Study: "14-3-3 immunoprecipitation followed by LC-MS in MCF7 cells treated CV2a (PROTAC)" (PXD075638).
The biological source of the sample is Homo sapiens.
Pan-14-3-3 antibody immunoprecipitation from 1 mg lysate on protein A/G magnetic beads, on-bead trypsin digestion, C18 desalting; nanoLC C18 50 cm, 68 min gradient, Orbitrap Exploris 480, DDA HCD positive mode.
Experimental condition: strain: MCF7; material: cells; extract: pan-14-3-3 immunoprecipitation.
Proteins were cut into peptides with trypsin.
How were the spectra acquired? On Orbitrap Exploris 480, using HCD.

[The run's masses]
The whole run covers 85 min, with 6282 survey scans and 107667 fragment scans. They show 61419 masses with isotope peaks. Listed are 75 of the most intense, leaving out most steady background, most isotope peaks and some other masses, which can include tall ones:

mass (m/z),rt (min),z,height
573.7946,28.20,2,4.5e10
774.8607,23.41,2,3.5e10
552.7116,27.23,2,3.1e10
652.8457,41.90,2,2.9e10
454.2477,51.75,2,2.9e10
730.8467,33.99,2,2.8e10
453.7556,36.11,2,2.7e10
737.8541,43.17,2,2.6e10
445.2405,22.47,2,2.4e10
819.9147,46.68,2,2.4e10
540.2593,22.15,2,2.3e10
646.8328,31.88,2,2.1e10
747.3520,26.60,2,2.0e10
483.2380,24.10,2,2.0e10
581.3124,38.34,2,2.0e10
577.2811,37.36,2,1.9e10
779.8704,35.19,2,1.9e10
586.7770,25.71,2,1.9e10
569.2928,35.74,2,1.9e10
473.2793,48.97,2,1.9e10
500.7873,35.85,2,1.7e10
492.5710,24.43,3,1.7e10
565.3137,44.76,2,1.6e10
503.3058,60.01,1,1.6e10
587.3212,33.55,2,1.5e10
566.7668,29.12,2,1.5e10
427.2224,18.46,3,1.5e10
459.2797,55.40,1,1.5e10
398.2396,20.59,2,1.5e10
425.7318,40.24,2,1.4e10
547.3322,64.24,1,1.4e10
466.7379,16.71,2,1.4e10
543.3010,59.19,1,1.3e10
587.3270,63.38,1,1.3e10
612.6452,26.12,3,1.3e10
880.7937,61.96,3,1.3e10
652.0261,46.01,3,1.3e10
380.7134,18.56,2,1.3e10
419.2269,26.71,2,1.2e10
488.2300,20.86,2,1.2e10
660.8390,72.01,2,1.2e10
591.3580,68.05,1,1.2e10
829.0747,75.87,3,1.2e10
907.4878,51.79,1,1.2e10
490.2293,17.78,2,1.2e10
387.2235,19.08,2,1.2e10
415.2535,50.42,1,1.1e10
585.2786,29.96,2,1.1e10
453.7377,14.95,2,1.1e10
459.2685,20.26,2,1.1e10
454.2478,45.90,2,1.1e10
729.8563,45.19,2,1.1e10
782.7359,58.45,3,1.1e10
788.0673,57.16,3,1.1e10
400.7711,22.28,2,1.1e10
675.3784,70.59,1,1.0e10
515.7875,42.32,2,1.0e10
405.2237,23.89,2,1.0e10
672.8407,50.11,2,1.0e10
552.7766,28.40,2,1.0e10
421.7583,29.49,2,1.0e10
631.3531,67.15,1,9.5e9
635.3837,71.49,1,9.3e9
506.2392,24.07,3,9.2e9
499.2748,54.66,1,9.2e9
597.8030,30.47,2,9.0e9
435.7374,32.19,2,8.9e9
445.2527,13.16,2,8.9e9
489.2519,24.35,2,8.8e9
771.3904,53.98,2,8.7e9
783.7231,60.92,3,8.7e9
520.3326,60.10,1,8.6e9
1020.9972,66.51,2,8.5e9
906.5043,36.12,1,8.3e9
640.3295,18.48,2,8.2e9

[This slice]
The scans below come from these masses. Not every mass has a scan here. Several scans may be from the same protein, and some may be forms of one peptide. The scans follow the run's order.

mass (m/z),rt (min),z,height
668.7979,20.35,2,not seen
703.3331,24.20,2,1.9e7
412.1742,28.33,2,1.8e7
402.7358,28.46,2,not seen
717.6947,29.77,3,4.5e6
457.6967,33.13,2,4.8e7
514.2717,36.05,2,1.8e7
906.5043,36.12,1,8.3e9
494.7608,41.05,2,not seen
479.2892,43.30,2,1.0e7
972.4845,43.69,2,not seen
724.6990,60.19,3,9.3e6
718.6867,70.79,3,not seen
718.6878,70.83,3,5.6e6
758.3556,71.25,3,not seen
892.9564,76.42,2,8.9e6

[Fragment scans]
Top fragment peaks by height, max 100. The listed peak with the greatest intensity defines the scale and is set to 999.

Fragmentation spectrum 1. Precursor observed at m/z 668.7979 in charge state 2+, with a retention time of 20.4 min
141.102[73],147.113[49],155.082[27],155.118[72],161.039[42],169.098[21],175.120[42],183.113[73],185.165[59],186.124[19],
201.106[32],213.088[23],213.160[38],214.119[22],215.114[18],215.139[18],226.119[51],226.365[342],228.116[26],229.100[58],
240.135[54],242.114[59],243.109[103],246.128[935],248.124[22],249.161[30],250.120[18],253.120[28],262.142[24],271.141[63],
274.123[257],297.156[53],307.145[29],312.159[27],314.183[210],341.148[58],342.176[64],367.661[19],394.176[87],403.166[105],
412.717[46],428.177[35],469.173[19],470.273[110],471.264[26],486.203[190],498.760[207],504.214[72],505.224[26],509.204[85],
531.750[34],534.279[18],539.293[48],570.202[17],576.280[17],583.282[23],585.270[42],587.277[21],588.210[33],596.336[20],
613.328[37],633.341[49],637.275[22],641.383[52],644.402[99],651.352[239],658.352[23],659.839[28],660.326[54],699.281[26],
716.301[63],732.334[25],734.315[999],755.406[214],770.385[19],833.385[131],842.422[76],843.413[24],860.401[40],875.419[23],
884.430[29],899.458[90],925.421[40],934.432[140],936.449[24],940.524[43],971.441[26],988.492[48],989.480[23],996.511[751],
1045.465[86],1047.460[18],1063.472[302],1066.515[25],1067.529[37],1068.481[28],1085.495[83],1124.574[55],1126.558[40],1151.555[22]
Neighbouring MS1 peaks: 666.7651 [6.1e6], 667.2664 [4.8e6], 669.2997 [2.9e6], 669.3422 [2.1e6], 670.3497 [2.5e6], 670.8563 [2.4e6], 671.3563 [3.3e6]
Fragment matches:
y1	147.113
internal PQ	226.119
a2	246.128
b2	274.123
y2	307.145
internal PQD	341.148
y6^2+	367.661
y3	394.176
b3	403.166
internal PQDS	428.177
b4-H2O	486.203
b4	504.214
y4	509.204
b5-H2O	585.270
internal PQDSC(+57.02)	588.210
y6-H2O	716.301
y6	734.315
y7	833.385
y8	934.432
y9-H2O	1045.465
y9	1063.472
Ranked matches:
1) C(+57.02)IETVPQDSC(+57.02)K (confidence 0.99)
Probable co-eluting peptide: GGVGAPGSPSTPPTR [z=2] - y1 175.120, b3 214.119, b4 271.141, b5 342.176, y4 470.273, b8 583.282, y6 658.352, y7 755.406, y9 899.458, y10 996.511, y12 1124.574

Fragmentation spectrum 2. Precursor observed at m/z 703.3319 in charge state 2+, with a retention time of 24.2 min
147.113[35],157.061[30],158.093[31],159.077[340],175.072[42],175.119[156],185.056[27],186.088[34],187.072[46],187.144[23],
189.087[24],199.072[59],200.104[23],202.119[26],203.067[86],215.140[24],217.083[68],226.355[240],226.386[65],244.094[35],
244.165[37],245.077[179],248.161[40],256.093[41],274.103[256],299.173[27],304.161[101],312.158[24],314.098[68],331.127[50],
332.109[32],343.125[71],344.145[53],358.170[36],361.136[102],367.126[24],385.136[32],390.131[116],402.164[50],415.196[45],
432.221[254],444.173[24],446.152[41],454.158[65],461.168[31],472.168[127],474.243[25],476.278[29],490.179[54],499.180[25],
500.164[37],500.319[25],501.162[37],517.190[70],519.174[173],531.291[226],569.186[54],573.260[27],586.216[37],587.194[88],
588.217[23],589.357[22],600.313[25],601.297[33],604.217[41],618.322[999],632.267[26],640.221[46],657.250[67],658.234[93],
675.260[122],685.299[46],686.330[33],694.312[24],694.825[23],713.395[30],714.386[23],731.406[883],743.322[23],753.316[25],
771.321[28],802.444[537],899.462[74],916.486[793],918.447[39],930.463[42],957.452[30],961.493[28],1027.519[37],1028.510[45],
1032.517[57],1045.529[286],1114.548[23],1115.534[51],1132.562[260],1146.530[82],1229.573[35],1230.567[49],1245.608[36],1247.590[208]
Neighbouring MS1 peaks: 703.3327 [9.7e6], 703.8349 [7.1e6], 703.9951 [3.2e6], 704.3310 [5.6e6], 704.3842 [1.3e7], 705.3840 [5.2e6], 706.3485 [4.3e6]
Fragment matches:
y1-NH3	158.093
b2	159.077
internal DS-CO	175.072
y1	175.119
internal DS-H2O	185.056
internal NA	186.088
internal AD	187.072
internal SE-CO	189.087
internal SE-H2O	199.072
internal DS	203.067
internal SE	217.083
internal EN	244.094
b3-H2O	256.093
b3	274.103
internal NAL	299.173
y2	304.161
internal DSE-H2O	314.098
internal SEN	331.127
internal DSE	332.109
b4-H2O	343.125
b4	361.136
internal SENA	402.164
y3-NH3	415.196
y3	432.221
internal DSEN	446.152
b5-H2O	472.168
b5	490.179
y4	531.291
b6-H2O	586.216
b6-NH3	587.194
y5-H2O	600.313
y5-NH3	601.297
b6	604.217
y5	618.322
b7-H2O	657.250
b7-NH3	658.234
b7	675.260
precursor-NH3^2+	694.825
y6-H2O	713.395
y6-NH3	714.386
y6	731.406
b8-NH3	771.321
y7	802.444
y8-NH3	899.462
y8	916.486
y9-H2O	1027.519
y9-NH3	1028.510
y9	1045.529
y10-H2O	1114.548
y10-NH3	1115.534
y10	1132.562
y11-H2O	1229.573
y11-NH3	1230.567
y11	1247.590
Ranked matches:
1) SADSENALSVQER (confidence 0.99)

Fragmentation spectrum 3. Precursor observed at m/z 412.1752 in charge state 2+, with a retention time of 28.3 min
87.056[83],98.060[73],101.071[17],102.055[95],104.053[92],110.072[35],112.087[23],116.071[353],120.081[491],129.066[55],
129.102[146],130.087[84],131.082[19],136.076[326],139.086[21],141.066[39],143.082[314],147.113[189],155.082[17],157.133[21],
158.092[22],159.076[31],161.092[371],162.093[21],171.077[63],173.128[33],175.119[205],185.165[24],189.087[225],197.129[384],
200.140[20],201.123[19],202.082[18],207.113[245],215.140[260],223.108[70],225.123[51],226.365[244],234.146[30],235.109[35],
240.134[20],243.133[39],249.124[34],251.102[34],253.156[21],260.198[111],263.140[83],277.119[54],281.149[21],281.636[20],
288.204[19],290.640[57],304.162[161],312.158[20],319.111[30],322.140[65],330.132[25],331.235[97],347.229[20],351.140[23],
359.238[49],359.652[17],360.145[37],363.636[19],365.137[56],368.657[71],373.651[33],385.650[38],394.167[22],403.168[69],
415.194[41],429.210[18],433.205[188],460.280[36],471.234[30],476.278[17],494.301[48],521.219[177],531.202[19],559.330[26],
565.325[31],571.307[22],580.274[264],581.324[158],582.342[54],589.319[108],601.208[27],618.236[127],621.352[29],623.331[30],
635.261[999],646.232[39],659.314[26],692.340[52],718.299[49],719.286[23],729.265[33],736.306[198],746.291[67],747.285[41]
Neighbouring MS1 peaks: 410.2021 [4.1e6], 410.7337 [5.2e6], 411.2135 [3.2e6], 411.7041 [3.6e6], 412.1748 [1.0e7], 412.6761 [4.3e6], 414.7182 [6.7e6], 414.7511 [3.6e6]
Fragment matches: no assignments
Ranked matches: no peptide assigned

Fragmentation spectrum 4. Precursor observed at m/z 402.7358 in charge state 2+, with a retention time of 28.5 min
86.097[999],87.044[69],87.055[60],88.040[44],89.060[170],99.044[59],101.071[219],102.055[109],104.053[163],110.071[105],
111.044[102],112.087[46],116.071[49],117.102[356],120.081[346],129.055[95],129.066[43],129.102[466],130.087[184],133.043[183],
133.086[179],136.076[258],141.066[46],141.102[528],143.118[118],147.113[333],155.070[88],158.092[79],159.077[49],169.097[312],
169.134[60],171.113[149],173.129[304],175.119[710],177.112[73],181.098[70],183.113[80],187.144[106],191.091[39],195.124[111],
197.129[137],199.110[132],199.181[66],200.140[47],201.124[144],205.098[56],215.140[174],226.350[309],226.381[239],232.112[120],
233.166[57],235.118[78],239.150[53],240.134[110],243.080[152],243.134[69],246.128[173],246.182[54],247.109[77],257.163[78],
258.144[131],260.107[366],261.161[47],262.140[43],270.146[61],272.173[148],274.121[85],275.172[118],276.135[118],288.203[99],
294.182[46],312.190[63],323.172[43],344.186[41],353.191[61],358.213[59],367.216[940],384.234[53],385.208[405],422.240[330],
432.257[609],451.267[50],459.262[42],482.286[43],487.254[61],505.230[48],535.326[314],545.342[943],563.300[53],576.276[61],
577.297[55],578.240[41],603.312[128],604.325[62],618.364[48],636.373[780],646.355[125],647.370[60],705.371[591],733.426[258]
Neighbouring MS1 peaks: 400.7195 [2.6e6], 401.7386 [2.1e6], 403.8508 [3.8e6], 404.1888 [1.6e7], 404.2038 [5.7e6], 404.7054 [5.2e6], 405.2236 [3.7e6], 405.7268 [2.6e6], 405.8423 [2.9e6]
Fragment matches:
imm L/I	86.097
imm Q	101.071
imm F	120.081
y1-H2O	129.102
y1-NH3	130.087
a2	141.102
y1	147.113
b2	169.097
y2-H2O	257.163
y2-NH3	258.144
b3	270.146
y2	275.172
internal PTL-H2O	294.182
internal PTL	312.190
y6-H2O^2+	358.213
y6^2+	367.216
y3	422.240
internal PTLF	459.262
y4	535.326
y5-H2O	618.364
y5	636.373
y6	733.426
Ranked matches:
1) APTLFQK (confidence 0.99)

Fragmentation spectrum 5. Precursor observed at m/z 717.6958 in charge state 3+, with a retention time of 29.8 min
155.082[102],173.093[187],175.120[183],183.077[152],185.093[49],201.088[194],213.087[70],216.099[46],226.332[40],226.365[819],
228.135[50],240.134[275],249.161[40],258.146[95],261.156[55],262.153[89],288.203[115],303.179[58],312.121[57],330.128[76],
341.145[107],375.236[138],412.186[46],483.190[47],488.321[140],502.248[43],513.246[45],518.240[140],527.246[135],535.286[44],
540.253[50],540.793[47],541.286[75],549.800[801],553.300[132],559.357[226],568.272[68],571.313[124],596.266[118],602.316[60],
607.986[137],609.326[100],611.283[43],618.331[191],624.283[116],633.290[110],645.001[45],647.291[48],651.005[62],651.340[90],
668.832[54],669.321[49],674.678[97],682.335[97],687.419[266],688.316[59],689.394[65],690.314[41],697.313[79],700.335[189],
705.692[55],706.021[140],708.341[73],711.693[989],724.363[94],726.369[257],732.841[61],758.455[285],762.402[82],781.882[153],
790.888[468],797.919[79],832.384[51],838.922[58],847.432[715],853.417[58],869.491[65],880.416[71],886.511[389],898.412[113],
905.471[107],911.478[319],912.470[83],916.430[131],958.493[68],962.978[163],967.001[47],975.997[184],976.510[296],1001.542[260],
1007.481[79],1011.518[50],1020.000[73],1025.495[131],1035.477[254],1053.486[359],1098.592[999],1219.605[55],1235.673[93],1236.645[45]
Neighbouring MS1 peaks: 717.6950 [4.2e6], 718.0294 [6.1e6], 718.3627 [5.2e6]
Fragment matches:
a2	173.093
y1	175.120
b2-H2O	183.077
internal PD-CO	185.093
b2	201.088
internal PD	213.087
internal EK-H2O	240.134
internal EK	258.146
y2	262.153
b3-H2O	312.121
b3	330.128
internal PDQ	341.145
y3	375.236
internal PDQA	412.186
y4	488.321
b9-H2O^2+	518.240
b9^2+	527.246
y10-H2O^2+	540.793
y10-NH3^2+	541.286
y10^2+	549.800
b5-H2O	553.300
y5	559.357
b5	571.313
y16^3+	607.986
y11-H2O^2+	609.326
internal PDQAQA	611.283
y11^2+	618.331
b11-H2O^2+	624.283
b11^2+	633.290
y17^3+	651.005
y17^3+ iso1	651.340
y18^3+	674.678
b6-H2O	682.335
y6	687.419
b12-H2O^2+	688.316
b12^2+	697.313
precursor-H2O^3+	711.693
y13^2+	726.369
b13^2+	732.841
y7	758.455
y14-H2O^2+	781.882
y14^2+	790.888
b15^2+	832.384
y15-NH3^2+	838.922
y15^2+	847.432
y8-NH3	869.491
b16-NH3^2+	880.416
y8	886.511
b8-H2O	898.412
y16^2+	911.478
b8	916.430
y17-H2O^2+	967.001
y17^2+	975.997
y9	1001.542
y18^2+	1011.518
a9	1025.495
b9-H2O	1035.477
b9	1053.486
y10	1098.592
Ranked matches:
1) EAEKLESEHPDQAQAILSR (confidence 0.99)

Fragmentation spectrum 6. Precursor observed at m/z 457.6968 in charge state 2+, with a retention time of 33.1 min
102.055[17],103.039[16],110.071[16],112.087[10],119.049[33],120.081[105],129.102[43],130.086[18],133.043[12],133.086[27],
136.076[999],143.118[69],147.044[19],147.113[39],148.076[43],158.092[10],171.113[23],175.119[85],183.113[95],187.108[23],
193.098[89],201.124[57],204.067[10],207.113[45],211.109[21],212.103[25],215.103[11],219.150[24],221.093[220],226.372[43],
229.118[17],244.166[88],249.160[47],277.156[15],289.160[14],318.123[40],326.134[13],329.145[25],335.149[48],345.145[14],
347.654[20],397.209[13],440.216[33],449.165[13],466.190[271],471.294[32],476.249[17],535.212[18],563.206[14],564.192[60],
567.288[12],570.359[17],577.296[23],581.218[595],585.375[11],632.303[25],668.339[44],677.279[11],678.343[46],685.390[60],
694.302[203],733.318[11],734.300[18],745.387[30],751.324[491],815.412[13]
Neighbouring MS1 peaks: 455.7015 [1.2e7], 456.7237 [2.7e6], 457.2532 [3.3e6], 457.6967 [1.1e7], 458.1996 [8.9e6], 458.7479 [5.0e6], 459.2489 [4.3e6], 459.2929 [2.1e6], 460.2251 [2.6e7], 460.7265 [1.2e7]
Fragment matches:
imm R-NH3	112.087
imm C(cam)	133.043
imm Y	136.076
internal GL-CO	143.118
y1-NH3	158.092
internal GL	171.113
y1	175.119
a2	193.098
internal LN(+0.98)-CO	201.124
b2	221.093
internal LN(+0.98)	229.118
y2-NH3	318.123
y2	335.149
y5^2+	347.654
y3-NH3	449.165
y3	466.190
y4-H2O	563.206
y4-NH3	564.192
y4	581.218
y5-NH3	677.279
y5	694.302
y6-NH3	734.300
y6	751.324
Ranked matches:
1) YGLN(+0.98)MC(+57.02)R (confidence 0.99)

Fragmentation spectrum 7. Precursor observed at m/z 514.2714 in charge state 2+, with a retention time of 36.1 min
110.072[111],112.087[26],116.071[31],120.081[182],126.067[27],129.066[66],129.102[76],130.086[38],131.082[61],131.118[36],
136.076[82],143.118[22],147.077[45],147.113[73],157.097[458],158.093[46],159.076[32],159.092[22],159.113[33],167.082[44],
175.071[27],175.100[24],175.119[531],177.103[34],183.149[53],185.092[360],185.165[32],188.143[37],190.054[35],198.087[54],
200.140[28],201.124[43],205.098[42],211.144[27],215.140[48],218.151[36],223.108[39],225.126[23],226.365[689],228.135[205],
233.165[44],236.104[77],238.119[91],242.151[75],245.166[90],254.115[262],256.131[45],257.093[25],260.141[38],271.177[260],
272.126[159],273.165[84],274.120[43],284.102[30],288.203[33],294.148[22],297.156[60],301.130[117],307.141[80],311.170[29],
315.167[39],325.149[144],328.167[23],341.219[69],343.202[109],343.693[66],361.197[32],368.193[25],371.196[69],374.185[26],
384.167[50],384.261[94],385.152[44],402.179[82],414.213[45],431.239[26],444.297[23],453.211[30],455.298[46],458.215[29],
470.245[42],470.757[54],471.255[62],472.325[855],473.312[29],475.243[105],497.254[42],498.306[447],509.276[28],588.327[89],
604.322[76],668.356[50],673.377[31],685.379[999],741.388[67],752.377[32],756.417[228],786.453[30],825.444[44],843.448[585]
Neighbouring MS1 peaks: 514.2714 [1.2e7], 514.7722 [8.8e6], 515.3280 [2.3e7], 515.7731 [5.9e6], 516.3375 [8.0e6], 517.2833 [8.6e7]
Fragment matches:
imm R-NH3	112.087
internal SA-CO	131.082
a2	157.097
y1-NH3	158.093
internal SA	159.076
imm W	159.092
b2-H2O	167.082
y1	175.119
internal PI-CO	183.149
b2	185.092
internal IN-CO	200.140
internal PI	211.144
internal IN	228.135
internal PSA-H2O	238.119
b3-H2O	254.115
internal PSA	256.131
b3	272.126
internal NW	301.130
b4-H2O	325.149
y2	361.197
internal INW	414.213
y3-NH3	458.215
y8^2+	470.757
y8^2+ iso1	471.255
y3	475.243
y4	588.327
y5-NH3	668.356
y5	685.379
y6	756.417
y7-H2O	825.444
y7	843.448
Ranked matches:
1) SPSAPINWR (confidence 0.99)

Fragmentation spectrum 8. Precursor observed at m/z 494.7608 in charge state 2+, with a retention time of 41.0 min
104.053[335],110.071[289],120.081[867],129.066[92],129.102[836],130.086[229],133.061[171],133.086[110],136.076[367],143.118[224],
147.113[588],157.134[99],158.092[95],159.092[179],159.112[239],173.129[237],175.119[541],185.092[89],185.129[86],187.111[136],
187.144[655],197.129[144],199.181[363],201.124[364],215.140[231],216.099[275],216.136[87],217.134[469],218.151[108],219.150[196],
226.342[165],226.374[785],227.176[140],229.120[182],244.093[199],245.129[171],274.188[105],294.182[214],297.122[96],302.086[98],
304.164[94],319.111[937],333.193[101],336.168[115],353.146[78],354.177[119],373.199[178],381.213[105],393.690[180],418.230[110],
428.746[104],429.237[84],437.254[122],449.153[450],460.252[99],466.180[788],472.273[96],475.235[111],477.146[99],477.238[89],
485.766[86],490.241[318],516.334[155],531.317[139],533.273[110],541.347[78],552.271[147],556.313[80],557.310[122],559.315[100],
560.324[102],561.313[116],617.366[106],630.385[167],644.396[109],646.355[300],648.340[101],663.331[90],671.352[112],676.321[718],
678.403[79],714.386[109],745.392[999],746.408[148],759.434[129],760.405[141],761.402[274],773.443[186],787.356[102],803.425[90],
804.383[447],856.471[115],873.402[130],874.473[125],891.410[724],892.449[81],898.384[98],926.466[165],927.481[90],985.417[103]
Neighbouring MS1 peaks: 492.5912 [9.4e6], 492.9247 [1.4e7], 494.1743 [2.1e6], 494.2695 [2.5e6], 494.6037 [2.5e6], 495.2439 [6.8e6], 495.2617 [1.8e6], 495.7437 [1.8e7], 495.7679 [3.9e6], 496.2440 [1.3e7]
Fragment matches:
y1-H2O	129.102
y1-NH3	130.086
y1	147.113
imm W	159.092
a2	216.099
b2	244.093
y2	333.193
y4	533.273
y5	646.355
y7	874.473
Ranked matches:
1) NEVLEAWK (confidence 0.85)

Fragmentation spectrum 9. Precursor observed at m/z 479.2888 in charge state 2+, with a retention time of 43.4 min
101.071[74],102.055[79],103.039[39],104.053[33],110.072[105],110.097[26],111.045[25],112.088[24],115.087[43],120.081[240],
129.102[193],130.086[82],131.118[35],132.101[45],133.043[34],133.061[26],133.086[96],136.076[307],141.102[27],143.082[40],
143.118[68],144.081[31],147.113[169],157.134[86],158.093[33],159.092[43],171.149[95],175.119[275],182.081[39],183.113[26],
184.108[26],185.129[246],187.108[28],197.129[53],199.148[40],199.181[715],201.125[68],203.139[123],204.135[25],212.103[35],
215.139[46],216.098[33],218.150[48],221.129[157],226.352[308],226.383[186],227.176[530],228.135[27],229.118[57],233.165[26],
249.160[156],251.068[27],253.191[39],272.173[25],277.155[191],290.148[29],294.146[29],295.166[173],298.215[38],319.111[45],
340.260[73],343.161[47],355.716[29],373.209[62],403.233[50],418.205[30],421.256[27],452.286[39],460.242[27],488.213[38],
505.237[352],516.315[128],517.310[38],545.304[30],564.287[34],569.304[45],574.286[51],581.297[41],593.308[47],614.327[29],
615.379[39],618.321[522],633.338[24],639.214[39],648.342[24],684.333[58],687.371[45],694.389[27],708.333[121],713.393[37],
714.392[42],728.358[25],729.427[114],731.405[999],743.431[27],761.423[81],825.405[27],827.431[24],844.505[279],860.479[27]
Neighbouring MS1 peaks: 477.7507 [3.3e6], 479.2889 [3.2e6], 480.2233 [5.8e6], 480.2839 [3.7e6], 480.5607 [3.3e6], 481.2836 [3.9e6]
Fragment matches:
imm Q	101.071
imm R-NH3	112.088
y1-NH3	158.093
y1	175.119
internal LS-H2O	183.113
a2	199.181
internal LS	201.125
internal SQ	216.098
b2	227.176
y2	290.148
b3	340.260
y3	418.205
y4-NH3	488.213
y4	505.237
y5	618.321
y6-H2O	713.393
y6	731.405
Ranked matches:
1) ILLLSQDR (confidence 0.99)

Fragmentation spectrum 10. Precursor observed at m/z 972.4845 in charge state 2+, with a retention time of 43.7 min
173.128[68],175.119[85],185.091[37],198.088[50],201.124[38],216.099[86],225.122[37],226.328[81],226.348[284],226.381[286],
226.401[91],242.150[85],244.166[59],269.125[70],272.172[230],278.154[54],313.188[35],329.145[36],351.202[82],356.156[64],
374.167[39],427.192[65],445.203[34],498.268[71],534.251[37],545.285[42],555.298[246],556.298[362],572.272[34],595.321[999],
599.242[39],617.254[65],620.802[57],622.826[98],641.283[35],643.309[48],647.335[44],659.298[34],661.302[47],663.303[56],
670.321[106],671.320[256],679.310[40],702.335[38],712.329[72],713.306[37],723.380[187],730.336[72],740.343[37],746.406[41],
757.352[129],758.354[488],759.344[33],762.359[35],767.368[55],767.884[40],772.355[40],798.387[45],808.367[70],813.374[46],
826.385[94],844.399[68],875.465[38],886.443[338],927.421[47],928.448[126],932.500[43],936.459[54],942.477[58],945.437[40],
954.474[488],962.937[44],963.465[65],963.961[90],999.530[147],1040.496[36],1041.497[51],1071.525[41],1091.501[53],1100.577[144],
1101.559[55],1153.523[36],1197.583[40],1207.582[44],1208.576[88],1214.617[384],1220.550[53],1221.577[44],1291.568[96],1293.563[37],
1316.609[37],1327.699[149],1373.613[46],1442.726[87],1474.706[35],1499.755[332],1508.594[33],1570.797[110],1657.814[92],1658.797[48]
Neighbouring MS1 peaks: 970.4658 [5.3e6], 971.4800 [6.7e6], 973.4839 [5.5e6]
Fragment matches:
y1	175.119
internal SQ-H2O	198.088
internal SQ	216.099
b3-H2O	269.125
y2	272.172
b4-H2O	356.156
b4	374.167
b5-H2O	427.192
b5	445.203
y4	498.268
y5	595.321
b7-H2O	599.242
b7	617.254
b8-H2O	712.329
b8-NH3	713.306
y6	723.380
b8	730.336
y7	886.443
b10-H2O	927.421
y17-NH3^2+	928.448
b10	945.437
precursor-H2O^2+	963.465
precursor-NH3^2+	963.961
y8	999.530
b11-H2O	1040.496
b11-NH3	1041.497
y9	1100.577
y10-NH3	1197.583
y10	1214.617
b12	1221.577
y11	1327.699
y12	1442.726
y13	1499.755
y14	1570.797
y15	1657.814
Ranked matches:
1) ASQSAGDINTIYQPPEPR (confidence 0.90)

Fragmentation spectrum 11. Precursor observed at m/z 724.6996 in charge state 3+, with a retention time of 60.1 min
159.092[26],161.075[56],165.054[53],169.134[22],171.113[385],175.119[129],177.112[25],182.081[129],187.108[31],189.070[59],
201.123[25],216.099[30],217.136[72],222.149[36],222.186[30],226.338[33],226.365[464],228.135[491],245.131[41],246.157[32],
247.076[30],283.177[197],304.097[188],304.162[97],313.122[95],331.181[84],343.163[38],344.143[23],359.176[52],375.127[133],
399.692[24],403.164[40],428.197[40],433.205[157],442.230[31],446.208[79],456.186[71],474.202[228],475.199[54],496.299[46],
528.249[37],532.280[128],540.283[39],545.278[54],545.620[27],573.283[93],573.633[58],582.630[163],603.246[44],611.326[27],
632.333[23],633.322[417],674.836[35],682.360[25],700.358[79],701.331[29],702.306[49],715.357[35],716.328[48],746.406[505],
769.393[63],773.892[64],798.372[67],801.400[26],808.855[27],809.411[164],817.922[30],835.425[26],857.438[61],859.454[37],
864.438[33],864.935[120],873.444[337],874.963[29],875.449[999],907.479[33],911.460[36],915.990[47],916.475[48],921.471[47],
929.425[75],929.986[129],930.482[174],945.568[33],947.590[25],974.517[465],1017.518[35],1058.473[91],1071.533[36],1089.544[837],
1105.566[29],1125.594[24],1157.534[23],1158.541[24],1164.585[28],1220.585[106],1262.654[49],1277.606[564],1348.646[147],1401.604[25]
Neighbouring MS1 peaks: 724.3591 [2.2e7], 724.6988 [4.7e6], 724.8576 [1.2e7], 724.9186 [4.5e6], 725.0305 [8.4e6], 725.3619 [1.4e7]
Fragment matches:
y1	182.081
y2	313.122
b7^2+	399.692
b12^2+	700.358
b13^2+	773.892
b7	798.372
b14^2+	809.411
b15-H2O^2+	864.438
b15-NH3^2+	864.935
b15^2+	873.444
b8	911.460
b16-NH3^2+	921.471
b16^2+	929.986
b16^2+ iso1	930.482
b10	1125.594
b11	1262.654
Ranked matches:
1) QRPSAEELLTHHFAQLMY selected as M+1 (confidence 0.90)

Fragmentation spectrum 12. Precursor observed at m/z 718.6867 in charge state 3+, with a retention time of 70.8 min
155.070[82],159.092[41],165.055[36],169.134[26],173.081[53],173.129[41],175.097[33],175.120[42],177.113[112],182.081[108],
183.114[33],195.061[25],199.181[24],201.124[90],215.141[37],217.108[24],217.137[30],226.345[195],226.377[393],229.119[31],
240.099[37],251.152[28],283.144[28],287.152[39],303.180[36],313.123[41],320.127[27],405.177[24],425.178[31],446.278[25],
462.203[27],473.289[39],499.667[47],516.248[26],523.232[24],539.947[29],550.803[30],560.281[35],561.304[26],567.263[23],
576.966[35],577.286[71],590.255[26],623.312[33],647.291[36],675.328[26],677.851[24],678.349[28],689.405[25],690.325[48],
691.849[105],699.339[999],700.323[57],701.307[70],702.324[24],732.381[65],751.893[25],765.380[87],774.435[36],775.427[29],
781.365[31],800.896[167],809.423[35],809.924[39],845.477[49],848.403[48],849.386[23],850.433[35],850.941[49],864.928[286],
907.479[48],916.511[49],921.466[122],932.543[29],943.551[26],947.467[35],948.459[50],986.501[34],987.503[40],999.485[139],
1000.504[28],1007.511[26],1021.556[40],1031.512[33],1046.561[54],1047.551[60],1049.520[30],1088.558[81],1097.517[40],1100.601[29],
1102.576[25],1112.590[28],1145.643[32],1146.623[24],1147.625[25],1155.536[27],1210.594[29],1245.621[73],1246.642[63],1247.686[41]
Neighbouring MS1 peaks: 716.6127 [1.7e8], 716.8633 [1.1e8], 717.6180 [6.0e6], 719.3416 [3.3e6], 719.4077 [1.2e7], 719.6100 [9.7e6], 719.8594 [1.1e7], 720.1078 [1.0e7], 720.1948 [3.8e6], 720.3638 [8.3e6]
Fragment matches:
y1	182.081
y2	313.123
b11^2+	623.312
y11-H2O^2+	678.349
b12^2+	691.849
b13^2+	765.380
b14^2+	800.896
b15^2+	864.928
b16^2+	921.466
b9	1007.511
b11	1245.621
Ranked matches:
1) (-17.03)-QRPSAEELLTHHFAQLMY (confidence 0.90)

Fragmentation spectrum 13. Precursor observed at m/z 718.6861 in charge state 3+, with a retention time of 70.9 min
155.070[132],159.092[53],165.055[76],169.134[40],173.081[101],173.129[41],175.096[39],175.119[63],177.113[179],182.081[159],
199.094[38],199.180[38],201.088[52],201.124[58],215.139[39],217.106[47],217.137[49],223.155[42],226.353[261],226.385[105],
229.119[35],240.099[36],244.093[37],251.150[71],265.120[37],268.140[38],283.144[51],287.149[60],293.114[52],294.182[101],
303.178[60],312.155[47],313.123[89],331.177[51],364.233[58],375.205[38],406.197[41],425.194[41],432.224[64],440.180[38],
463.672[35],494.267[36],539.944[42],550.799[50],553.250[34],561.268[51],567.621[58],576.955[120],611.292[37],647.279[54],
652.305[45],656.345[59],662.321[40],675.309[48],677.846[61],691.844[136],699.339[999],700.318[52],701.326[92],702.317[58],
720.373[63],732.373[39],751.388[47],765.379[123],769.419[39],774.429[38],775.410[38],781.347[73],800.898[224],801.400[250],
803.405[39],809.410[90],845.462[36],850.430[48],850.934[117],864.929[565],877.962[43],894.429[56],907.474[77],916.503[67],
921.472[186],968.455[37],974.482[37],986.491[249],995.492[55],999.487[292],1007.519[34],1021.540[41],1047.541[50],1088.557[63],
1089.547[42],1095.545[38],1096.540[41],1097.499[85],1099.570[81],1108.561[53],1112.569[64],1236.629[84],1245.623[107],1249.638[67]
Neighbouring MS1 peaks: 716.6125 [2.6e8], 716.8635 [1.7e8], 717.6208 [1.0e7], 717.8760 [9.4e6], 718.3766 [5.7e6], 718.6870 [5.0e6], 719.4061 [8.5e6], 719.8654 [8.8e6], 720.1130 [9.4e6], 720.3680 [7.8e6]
Same precursor as scan 12 and at about the same time. Shared peaks include that scan's b11, b12^2+, b13^2+, b14^2+, b15^2+, b16^2+, y1 and y2.
Fragment matches:
y1	182.081
b2	268.140
y2	313.123
b6	652.305
b12^2+	691.844
b13^2+	765.379
b7	781.347
b14^2+	800.898
b14^2+ iso1	801.400
b15^2+	864.929
b8	894.429
b16^2+	921.472
b9	1007.519
b10	1108.561
b11	1245.623
Ranked matches:
1) (-17.03)-QRPSAEELLTHHFAQLMY (confidence 0.99)

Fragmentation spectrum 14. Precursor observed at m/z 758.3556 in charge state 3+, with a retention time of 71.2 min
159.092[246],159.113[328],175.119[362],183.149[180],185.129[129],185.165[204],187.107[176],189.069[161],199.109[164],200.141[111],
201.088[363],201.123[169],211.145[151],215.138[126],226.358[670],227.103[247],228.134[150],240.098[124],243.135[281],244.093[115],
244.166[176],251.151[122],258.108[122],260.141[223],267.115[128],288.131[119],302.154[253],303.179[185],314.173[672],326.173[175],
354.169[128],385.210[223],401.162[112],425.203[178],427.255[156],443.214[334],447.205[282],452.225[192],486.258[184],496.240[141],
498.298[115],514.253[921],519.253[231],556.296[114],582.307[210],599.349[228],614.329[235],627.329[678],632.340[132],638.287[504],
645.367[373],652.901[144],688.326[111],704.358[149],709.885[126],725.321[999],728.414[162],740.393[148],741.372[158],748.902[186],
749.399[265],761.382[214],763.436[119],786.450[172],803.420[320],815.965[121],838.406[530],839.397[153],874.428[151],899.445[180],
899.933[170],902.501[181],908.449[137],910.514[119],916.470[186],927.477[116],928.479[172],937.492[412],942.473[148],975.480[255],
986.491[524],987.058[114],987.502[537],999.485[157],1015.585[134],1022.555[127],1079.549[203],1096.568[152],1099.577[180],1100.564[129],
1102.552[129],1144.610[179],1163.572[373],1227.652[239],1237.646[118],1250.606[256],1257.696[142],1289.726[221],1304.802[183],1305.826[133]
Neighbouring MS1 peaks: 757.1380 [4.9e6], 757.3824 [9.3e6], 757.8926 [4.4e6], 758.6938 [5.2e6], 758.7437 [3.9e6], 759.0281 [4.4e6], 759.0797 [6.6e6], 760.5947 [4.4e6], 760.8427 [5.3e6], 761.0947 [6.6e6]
Fragment matches:
imm W	159.092
a2	159.113
y1	175.119
b2	187.107
y4	452.225
y6	638.287
b7-H2O	688.326
y7	725.321
y8	838.406
y11	1163.572
y12	1250.606
Ranked matches:
1) SVTGTPYWMSPEVISGEGYGR (confidence 0.90)

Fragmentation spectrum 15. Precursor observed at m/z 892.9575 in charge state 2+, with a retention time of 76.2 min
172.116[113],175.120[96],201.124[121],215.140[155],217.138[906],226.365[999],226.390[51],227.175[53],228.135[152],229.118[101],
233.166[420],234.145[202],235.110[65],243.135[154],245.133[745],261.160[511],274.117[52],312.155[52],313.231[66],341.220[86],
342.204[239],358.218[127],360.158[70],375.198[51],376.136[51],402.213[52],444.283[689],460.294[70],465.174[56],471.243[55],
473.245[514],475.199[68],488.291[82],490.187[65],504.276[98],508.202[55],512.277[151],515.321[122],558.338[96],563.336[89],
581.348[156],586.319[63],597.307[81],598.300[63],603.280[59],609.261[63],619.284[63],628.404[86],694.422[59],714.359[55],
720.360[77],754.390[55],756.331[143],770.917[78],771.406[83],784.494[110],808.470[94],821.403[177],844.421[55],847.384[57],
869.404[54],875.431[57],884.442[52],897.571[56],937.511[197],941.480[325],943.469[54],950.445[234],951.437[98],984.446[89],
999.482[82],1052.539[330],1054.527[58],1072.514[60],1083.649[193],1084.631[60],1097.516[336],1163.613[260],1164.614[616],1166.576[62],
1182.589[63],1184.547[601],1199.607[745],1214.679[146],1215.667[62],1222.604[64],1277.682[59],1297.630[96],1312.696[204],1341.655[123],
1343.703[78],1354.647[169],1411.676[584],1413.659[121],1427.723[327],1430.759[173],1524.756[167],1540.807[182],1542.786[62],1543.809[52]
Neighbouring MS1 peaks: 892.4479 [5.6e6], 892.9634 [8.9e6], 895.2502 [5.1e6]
Fragment matches: no assignments
Ranked matches: none found

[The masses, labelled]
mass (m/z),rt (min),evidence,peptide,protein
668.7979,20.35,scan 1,C(+57.02)IETVPQDSC(+57.02)K,FNIP1
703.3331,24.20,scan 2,SADSENALSVQER,MAP3K3
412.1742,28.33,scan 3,no label,-
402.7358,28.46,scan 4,APTLFQK,FNIP1
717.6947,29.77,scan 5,EAEKLESEHPDQAQAILSR,SPTBN1
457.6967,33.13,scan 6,YGLN(+0.98)MC(+57.02)R,RPS29
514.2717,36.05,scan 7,SPSAPINWR,MAP3K3
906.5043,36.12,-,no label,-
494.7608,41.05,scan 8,NEVLEAWK,SPTBN1
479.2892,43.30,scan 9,ILLLSQDR,MAP3K3
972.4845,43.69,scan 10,ASQSAGDINTIYQPPEPR,MAP3K3
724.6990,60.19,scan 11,QRPSAEELLTHHFAQLMY selected as M+1,MAP3K3
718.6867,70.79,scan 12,(-17.03)-QRPSAEELLTHHFAQLMY,MAP3K3
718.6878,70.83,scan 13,(-17.03)-QRPSAEELLTHHFAQLMY,MAP3K3
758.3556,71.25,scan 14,SVTGTPYWMSPEVISGEGYGR,MAP3K3 (or a close relative)
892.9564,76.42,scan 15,no label,-

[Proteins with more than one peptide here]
- Scans 1 and 4: 2 peptides of Folliculin-interacting protein 1 (FNIP1, Q8TF40). These scans cover residues 2-8 and 887-897 of its 1166 residues.
- Scans 2, 7, 9, 10, 11, 12, 13 and 14: 6 peptides of Mitogen-activated protein kinase kinase kinase 3 (MAP3K3, Q99759). These scans cover residues 118-125, 144-161, 337-349, 355-363, 526-546 and 609-626 of its 626 residues. 1 of the peptides could also come from a close relative.
- Scans 5 and 8: 2 peptides of Spectrin beta chain, non-erythrocytic 1 (SPTBN1, Q01082). These scans cover residues 1018-1036 and 1887-1894 of its 2364 residues.